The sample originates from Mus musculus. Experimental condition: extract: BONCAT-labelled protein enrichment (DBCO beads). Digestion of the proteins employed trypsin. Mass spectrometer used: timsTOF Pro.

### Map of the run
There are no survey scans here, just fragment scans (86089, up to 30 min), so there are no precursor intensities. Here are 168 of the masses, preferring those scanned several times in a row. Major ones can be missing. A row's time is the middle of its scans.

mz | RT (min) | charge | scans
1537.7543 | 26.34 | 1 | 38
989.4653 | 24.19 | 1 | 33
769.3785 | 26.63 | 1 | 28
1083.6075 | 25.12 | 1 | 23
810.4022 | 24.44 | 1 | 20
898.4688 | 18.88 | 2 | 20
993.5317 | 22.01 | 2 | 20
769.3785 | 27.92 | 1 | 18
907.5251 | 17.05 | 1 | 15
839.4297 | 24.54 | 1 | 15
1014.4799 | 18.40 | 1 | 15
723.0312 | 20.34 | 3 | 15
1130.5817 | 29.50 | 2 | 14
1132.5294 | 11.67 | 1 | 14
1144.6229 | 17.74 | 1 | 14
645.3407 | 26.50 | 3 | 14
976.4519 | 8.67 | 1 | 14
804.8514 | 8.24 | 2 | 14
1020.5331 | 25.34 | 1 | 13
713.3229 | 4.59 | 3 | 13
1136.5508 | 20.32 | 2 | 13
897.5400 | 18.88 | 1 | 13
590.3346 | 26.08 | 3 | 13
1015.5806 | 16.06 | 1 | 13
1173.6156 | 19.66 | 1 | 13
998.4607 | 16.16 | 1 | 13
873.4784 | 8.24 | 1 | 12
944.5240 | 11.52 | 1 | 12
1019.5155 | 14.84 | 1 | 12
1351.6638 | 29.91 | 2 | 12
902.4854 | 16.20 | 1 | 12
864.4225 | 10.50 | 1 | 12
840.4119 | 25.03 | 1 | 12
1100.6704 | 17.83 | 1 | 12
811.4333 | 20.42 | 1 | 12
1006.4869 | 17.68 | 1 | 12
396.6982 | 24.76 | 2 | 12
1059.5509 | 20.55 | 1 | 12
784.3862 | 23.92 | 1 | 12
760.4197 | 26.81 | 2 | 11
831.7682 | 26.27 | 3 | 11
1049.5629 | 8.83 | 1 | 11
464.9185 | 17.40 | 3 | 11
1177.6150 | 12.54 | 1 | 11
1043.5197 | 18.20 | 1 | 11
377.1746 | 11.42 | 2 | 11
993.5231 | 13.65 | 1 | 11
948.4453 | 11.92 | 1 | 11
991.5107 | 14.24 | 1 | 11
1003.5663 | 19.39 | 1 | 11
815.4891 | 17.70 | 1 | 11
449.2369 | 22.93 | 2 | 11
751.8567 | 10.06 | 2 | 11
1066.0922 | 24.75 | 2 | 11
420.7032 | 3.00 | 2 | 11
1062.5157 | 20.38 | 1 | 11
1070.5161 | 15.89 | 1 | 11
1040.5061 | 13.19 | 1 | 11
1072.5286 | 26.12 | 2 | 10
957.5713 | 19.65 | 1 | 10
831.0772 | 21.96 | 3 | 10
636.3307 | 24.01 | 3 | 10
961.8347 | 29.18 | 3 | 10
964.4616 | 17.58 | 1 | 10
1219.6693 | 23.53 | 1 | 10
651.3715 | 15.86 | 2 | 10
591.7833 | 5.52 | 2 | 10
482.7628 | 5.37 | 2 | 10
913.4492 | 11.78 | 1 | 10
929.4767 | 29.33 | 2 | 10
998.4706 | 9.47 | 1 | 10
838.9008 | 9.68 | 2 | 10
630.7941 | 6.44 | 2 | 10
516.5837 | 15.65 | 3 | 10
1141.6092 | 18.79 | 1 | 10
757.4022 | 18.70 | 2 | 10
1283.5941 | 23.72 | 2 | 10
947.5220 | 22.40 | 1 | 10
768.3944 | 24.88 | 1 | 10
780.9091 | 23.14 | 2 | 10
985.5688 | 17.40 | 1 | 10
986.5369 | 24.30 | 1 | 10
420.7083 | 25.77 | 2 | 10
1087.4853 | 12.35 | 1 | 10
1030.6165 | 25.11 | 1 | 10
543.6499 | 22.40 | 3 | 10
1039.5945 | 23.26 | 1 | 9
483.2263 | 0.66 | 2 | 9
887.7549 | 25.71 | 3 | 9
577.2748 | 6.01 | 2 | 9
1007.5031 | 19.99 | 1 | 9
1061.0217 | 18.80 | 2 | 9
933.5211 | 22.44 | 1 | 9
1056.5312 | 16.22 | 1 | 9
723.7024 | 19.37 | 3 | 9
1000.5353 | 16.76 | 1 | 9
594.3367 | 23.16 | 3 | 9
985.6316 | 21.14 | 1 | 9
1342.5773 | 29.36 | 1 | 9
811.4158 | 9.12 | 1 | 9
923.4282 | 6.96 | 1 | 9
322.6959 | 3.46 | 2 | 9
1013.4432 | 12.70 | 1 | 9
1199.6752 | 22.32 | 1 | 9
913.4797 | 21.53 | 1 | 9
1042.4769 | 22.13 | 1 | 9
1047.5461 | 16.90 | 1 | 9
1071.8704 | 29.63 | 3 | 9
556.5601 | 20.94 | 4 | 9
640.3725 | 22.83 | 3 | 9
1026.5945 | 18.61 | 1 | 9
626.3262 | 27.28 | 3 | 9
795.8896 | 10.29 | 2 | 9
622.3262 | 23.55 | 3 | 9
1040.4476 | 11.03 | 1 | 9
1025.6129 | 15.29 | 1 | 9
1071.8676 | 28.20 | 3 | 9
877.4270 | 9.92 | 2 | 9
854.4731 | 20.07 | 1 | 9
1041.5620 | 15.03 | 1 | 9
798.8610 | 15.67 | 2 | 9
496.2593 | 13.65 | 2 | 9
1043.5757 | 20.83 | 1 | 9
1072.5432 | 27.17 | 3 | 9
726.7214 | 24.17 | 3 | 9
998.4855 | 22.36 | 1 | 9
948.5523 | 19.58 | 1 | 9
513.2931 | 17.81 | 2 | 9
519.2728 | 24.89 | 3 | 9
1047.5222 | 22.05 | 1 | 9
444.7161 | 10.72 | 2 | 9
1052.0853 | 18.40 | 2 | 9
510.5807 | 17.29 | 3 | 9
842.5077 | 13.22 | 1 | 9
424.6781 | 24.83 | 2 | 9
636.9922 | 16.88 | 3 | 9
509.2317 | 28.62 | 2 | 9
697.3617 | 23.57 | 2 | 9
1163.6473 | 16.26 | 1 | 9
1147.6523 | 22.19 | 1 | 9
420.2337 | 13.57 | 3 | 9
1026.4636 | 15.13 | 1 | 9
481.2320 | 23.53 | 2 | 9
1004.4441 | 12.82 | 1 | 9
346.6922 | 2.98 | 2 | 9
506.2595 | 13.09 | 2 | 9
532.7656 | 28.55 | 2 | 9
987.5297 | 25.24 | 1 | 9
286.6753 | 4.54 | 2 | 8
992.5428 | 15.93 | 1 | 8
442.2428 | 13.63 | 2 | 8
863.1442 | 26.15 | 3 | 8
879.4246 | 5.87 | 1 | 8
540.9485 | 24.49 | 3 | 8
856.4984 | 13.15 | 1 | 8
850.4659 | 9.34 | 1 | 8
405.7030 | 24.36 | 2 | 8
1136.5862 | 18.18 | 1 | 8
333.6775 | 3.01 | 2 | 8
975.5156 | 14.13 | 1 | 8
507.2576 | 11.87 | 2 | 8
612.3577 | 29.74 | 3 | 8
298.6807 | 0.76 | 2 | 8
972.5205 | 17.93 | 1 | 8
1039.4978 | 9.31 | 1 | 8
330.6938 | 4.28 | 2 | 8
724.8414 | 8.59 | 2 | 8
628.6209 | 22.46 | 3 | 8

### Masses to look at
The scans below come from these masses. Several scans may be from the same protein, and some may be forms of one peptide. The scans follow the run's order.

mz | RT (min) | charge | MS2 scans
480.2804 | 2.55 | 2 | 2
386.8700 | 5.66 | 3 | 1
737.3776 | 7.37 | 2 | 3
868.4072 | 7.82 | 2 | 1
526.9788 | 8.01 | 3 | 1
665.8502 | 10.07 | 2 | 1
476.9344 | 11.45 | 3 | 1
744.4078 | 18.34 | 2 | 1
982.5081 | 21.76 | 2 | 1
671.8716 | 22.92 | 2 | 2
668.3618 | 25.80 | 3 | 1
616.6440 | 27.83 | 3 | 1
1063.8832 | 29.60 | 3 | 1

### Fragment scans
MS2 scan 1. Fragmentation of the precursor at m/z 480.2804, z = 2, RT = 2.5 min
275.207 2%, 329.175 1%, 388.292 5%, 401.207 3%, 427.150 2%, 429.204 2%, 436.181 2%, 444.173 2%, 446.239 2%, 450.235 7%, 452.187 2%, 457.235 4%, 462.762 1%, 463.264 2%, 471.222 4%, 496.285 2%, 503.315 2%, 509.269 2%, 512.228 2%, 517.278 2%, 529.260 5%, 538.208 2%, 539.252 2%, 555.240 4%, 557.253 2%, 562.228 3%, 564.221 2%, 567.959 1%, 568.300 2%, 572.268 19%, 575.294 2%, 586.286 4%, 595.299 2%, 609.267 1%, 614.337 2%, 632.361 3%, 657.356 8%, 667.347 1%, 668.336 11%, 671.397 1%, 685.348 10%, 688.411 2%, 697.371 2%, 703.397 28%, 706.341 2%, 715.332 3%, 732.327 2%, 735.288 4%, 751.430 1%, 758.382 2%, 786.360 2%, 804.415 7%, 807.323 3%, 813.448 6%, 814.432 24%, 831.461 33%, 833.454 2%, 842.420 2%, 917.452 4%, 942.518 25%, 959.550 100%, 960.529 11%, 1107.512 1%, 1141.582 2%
Suggested sequence: KQAEDIKK [99%]
From: Calcium/calmodulin-dependent protein kinase type 1D (Camk1d, Q8BW96)
Peak labels:
mz,ion
275.207,y_2
388.292,y_3
503.315,y_4
632.361,y_5
703.397,y_6
831.461,y_7
457.235,b_4
572.268,b_5
685.348,b_6
813.448,b_7
814.432,y_7-NH3
555.240,b_5-NH3
667.347,b_6-H2O
668.336,b_6-NH3
657.356,a_6
959.550,p
444.173,internal-QAED

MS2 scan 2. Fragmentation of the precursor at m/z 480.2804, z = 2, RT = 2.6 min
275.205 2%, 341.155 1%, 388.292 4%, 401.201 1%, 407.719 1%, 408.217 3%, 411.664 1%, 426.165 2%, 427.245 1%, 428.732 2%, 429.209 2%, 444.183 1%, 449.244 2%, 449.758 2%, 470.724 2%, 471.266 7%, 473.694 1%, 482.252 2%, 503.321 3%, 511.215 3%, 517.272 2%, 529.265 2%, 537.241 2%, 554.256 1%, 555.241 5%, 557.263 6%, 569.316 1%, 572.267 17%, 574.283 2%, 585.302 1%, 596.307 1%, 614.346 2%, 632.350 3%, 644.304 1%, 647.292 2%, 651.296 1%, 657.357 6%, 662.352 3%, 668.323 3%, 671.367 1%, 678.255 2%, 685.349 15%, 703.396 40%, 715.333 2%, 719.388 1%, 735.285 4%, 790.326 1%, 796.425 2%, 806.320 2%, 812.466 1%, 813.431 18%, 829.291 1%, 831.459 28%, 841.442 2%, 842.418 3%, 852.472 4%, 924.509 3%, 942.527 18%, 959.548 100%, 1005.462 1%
Same precursor as scan 1 and at about the same time. Shared peaks include scan 1's b_6, b_7, y_2, y_3, y_4, y_5, y_6 and y_7.
Suggested sequence: KQAEDIKK [99%]
From: Calcium/calmodulin-dependent protein kinase type 1D (Camk1d, Q8BW96)
Peak labels:
mz,ion
275.205,y_2
388.292,y_3
503.321,y_4
632.350,y_5
703.396,y_6
831.459,y_7
572.267,b_5
685.349,b_6
813.431,b_7
614.346,y_5-H2O
407.719,y_7-NH3++
554.256,b_5-H2O
555.241,b_5-NH3
668.323,b_6-NH3
796.425,b_7-NH3
657.357,a_6
471.266,p-H2O++
959.548,p

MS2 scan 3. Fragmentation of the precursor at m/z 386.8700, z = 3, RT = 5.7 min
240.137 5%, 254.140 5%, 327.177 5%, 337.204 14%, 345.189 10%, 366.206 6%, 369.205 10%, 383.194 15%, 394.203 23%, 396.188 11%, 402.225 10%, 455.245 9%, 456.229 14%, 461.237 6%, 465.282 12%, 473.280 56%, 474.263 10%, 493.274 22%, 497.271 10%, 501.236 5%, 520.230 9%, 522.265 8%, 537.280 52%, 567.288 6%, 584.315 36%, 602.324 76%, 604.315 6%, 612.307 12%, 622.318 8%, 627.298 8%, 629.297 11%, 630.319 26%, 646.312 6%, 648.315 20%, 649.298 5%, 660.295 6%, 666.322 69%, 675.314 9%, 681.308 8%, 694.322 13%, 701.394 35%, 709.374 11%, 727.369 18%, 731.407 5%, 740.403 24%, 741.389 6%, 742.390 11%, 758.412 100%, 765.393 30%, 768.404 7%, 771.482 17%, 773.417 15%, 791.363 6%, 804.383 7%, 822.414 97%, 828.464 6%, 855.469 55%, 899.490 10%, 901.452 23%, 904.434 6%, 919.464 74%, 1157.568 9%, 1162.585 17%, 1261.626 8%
Suggested sequence: (pyro)-EKPGVESM(ox)RK [65%]
From: Nck-associated protein 1 (Nckap1, P28660), if the peptide is right
Peak labels:
mz,ion
537.280,y_4
666.322,y_5
765.393,y_6
383.194,y_6++
822.414,y_7
919.464,y_8
240.137,b_2
394.203,b_4
493.274,b_5
622.318,b_6
473.280,y_4-CH4SO
602.324,y_5-CH4SO
648.315,y_5-H2O
649.298,y_5-NH3
701.394,y_6-CH4SO
758.412,y_7-CH4SO
855.469,y_8-CH4SO
901.452,y_8-H2O
604.315,b_6-H2O
465.282,a_5

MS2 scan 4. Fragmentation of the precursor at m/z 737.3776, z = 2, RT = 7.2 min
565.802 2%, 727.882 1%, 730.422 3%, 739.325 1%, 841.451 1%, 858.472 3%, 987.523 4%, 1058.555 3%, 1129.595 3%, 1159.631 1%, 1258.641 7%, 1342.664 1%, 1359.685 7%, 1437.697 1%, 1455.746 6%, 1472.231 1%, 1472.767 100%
Suggested sequence: unassigned
Some peaks fit a peptide that may have been co-isolated: LTEAAEQNKEAIR, charge 2, m/z 736.88; its peaks: y_6 730.422, y_8 987.523, y_9 1058.555, y_10 1129.595, y_11 1258.641, y_12 1359.685

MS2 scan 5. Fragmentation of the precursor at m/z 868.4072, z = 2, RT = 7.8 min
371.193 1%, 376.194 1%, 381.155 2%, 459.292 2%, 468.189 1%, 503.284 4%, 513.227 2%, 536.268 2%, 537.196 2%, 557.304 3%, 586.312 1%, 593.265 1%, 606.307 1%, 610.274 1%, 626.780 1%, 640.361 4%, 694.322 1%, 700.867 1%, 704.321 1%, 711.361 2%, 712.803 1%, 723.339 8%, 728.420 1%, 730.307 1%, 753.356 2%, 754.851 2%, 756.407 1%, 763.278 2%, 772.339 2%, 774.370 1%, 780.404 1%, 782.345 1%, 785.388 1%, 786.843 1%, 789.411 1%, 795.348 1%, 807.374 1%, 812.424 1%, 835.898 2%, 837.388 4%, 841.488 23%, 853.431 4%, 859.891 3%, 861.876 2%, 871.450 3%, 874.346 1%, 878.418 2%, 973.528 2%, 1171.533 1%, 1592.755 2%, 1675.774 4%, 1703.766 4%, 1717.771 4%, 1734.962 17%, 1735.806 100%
Suggested sequence: IDEM(ox)EEKEQELQAK [60%]
From: Sarcolemmal membrane-associated protein (Slmap, Q3URD3), if the peptide is right
Peak labels:
mz,ion
459.292,y_4
973.528,y_8
763.278,b_6
795.348,b_13++
874.346,b_7-NH3
786.843,b_13-NH3++
859.891,p-NH3++
1735.806,p

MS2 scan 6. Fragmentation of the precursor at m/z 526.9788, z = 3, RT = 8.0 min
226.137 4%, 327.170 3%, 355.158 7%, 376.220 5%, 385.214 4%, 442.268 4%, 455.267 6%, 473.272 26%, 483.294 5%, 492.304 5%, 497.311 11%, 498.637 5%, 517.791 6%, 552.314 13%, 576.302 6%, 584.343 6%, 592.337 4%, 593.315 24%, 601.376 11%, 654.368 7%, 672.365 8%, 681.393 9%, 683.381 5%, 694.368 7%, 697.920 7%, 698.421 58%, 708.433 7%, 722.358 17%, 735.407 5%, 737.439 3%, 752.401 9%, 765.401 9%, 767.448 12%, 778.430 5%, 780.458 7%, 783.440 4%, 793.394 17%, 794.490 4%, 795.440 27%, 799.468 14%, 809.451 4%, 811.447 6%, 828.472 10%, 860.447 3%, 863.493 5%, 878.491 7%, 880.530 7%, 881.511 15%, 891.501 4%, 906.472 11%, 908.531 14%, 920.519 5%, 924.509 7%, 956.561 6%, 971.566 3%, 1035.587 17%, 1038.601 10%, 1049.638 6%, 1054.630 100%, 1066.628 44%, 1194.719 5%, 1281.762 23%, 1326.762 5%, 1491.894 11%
Suggested sequence: SPLSKPAVTPKPSAAK [99%]
From: EG331392 protein (Gm5124, B2RQA0)
Peak labels:
mz,ion
376.220,y_4
473.272,y_5
601.376,y_6
698.421,y_7
799.468,y_8
1066.628,y_11
1194.719,y_12
1281.762,y_13
697.920,y_14++
1491.894,y_15
385.214,b_4
681.393,b_7
780.458,b_8
881.511,b_9
455.267,y_5-H2O
584.343,y_6-NH3
880.530,y_9-H2O
737.439,y_15-H2O++
863.493,b_9-H2O
552.314,internal-PKPSAA

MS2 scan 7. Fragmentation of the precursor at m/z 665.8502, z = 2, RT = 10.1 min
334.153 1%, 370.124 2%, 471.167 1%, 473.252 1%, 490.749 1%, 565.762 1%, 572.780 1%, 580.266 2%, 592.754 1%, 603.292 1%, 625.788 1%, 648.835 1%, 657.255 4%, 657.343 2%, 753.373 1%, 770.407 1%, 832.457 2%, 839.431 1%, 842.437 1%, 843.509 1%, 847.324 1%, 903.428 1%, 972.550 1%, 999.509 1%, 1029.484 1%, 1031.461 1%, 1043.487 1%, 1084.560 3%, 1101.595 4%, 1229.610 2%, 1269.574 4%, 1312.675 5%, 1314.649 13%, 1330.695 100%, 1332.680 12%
Suggested sequence: TQEELRELANK [90%]
From: Sarcolemmal membrane-associated protein (Slmap, Q3URD3)
Peak labels:
mz,ion
843.509,y_7
972.550,y_8
1101.595,y_9
999.509,b_8
1084.560,y_9-NH3
471.167,b_4-NH3
657.343,p-NH3++
1330.695,p

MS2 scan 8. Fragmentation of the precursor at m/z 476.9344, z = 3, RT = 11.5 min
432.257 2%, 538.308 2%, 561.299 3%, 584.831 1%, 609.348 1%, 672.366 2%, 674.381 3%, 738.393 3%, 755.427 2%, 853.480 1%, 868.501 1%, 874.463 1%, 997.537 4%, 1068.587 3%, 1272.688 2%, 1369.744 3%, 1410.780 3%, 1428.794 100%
Suggested sequence: RRLEAELEAVSR [99%]
From: CAP-Gly domain-containing linker protein 2 (Clip2, Q9Z0H8)
Peak labels:
mz,ion
432.257,y_4
561.299,y_5
674.381,y_6
874.463,y_8
1272.688,y_11
755.427,b_6
868.501,b_7
997.537,b_8
1068.587,b_9
538.308,b_4-NH3
609.348,b_5-NH3
738.393,b_6-NH3
1428.794,p

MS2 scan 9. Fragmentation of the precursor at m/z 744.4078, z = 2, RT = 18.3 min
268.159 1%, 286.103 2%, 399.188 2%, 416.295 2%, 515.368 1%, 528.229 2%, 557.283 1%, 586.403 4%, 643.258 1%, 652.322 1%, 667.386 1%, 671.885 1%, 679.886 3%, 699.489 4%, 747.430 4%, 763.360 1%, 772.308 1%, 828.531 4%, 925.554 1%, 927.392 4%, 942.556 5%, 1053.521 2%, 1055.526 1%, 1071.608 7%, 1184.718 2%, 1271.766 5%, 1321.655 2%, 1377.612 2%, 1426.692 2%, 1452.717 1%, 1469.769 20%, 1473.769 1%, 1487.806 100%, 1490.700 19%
Suggested sequence: ESSIENEIAVLRK [99%]
From: Calcium/calmodulin-dependent protein kinase type 1D (Camk1d, Q8BW96)
Peak labels:
mz,ion
416.295,y_3
515.368,y_4
586.403,y_5
699.489,y_6
828.531,y_7
1071.608,y_9
1184.718,y_10
679.886,y_12++
925.554,y_8-NH3
286.103,b_3-H2O
399.188,b_4-H2O
528.229,b_5-H2O
643.258,b_6-NH3
772.308,b_7-NH3
1487.806,p

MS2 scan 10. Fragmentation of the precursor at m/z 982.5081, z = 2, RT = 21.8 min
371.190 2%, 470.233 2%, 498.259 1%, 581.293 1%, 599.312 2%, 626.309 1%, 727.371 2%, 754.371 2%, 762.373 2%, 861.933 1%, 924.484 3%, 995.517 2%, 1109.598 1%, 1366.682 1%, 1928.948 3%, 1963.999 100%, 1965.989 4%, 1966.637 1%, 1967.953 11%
Suggested sequence: LQEVQEELAGLQQHWR [90%]
From: CAP-Gly domain-containing linker protein 2 (Clip2, Q9Z0H8)
Peak labels:
mz,ion
498.259,y_3
626.309,y_4
754.371,y_5
924.484,y_7
995.517,y_8
1366.682,y_11
861.933,y_14++
371.190,b_3
727.371,b_6
581.293,b_5-NH3
1963.999,p

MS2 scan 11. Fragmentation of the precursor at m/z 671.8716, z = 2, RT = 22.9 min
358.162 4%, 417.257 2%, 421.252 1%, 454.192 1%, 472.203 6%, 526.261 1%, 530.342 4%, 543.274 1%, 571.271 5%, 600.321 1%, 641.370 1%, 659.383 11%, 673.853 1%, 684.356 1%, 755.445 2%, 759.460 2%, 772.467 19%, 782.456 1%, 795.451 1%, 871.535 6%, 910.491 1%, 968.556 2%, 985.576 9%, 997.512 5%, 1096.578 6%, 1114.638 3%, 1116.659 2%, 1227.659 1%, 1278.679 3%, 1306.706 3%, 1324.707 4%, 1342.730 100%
Suggested sequence: IDENVNNGVLKK [90%]
From: DDB1 and CUL4 associated factor 8 like (Dcaf8l, A2AHY8)
Peak labels:
mz,ion
772.467,y_7
871.535,y_8
985.576,y_9
358.162,b_3
472.203,b_4
571.271,b_5
755.445,y_7-NH3
968.556,y_9-NH3
454.192,b_4-H2O
543.274,a_5
1342.730,p

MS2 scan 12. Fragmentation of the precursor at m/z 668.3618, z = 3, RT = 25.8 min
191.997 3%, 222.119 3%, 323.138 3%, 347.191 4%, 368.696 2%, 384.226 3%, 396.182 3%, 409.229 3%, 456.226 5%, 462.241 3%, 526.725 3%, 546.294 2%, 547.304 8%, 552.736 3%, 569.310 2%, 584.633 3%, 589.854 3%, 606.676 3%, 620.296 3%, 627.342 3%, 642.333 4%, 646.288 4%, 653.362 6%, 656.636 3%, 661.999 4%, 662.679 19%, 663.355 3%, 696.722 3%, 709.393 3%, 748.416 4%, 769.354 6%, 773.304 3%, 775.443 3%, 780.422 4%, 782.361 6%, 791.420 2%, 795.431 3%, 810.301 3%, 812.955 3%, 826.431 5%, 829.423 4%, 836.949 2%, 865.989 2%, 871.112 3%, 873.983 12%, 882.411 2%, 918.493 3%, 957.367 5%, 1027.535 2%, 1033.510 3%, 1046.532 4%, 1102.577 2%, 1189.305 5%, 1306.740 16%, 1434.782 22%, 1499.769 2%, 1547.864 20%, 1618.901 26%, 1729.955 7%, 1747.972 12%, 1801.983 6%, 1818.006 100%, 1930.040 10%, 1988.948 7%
Suggested sequence: GQAQAIEFLKEQISLAEK [90%]
From: CAP-Gly domain-containing linker protein 2 (Clip2, Q9Z0H8)
Peak labels:
mz,ion
347.191,y_3
547.304,y_5
653.362,y_11++
1434.782,y_12
1547.864,y_13
1618.901,y_14
873.983,y_15++
1818.006,y_16
456.226,b_5
569.310,b_6
709.393,y_12-NH3++
1729.955,y_15-NH3
663.355,b_12-H2O++
662.679,p-NH3+++
384.226,internal-AQAI

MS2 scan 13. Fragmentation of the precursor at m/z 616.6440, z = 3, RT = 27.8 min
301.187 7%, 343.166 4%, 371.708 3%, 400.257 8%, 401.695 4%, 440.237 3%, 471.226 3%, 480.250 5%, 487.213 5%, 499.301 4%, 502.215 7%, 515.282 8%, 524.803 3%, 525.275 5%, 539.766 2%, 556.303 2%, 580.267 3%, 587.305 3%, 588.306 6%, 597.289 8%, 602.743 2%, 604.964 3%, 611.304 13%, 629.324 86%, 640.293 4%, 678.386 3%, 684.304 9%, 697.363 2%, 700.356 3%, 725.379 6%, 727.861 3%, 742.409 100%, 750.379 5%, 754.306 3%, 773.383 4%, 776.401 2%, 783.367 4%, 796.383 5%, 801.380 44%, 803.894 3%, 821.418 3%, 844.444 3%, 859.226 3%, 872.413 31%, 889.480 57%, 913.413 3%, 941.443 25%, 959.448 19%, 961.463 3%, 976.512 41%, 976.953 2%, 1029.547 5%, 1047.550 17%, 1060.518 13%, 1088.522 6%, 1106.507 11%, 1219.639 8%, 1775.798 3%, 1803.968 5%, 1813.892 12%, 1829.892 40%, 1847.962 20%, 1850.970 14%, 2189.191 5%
Suggested sequence: KEDELWASFLNDVGPK [99%]
From: Craniofacial development protein 1 (Cfdp1, O88271)
Peak labels:
mz,ion
301.187,y_3
400.257,y_4
515.282,y_5
629.324,y_6
742.409,y_7
371.708,y_7++
889.480,y_8
976.512,y_9
1047.550,y_10
502.215,b_4
801.380,b_6
872.413,b_7
959.448,b_8
1106.507,b_9
725.379,y_7-NH3
480.250,y_9-NH3++
1029.547,y_10-H2O
597.289,b_5-H2O
783.367,b_6-H2O
941.443,b_8-H2O
471.226,b_8-H2O++
773.383,a_6

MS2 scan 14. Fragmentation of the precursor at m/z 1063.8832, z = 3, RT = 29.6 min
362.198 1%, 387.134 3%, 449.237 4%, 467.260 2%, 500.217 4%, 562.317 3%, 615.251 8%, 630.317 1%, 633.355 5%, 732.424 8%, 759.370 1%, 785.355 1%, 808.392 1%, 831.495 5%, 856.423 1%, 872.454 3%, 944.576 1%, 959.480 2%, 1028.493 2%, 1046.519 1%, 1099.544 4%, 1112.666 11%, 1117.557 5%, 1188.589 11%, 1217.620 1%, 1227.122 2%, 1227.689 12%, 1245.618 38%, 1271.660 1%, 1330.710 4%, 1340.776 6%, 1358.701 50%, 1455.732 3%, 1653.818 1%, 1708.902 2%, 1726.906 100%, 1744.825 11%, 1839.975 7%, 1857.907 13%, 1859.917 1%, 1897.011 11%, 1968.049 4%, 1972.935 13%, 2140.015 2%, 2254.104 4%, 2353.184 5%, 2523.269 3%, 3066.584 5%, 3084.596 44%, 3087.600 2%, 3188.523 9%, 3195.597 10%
Suggested sequence: VAMNVYE(cam)LSSAAGLPC(cam)EIDPALVVALSSQK [30%]; alternatively VAM(cam)NVYELSSAAGLPC(cam)EIDPALVVALSSQK [5%]
Positional isomers that this scan does not fully resolve.
From: Nck-associated protein 1 (Nckap1, P28660), if the peptide is right
Peak labels, taking the likeliest candidate:
mz,ion
362.198,y_3
449.237,y_4
562.317,y_5
633.355,y_6
732.424,y_7
831.495,y_8
944.576,y_9
1112.666,y_11
1227.689,y_12
1340.776,y_13
1726.906,y_16
1839.975,y_17
1897.011,y_18
1968.049,y_19
1708.902,y_16-H2O
387.134,internal-PC(cam)E
500.217,internal-LPC(cam)E

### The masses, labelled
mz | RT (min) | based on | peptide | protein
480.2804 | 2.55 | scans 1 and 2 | KQAEDIKK | Camk1d
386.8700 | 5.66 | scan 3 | (pyro)-EKPGVESM(ox)RK (uncertain) | Nckap1, if the peptide is right
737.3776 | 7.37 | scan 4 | unknown | -
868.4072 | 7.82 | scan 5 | IDEM(ox)EEKEQELQAK (uncertain) | Slmap, if the peptide is right
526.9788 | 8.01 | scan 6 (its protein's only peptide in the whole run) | SPLSKPAVTPKPSAAK | EG331392 protein (B2RQA0) (rests on one peptide)
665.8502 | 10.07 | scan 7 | TQEELRELANK | Slmap
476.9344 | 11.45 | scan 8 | RRLEAELEAVSR | Clip2
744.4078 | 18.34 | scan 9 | ESSIENEIAVLRK | Camk1d
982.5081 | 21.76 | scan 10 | LQEVQEELAGLQQHWR | Clip2
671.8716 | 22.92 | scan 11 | IDENVNNGVLKK | Dcaf8l
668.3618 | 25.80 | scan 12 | GQAQAIEFLKEQISLAEK | Clip2
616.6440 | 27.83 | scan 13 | KEDELWASFLNDVGPK | Cfdp1
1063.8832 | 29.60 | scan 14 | VAMNVYE(cam)LSSAAGLPC(cam)EIDPALVVALSSQK (only a guess) | Nckap1, if the peptide is right

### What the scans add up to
- Scans 1, 2 and 9: 2 peptides of Calcium/calmodulin-dependent protein kinase type 1D (Camk1d, Q8BW96). These scans cover residues 14-21 and 63-75 of its 385 residues.
- Scans 8, 10 and 12: 3 peptides of CAP-Gly domain-containing linker protein 2 (Clip2, Q9Z0H8). These scans cover residues 690-705, 745-762 and 876-887 of its 1047 residues.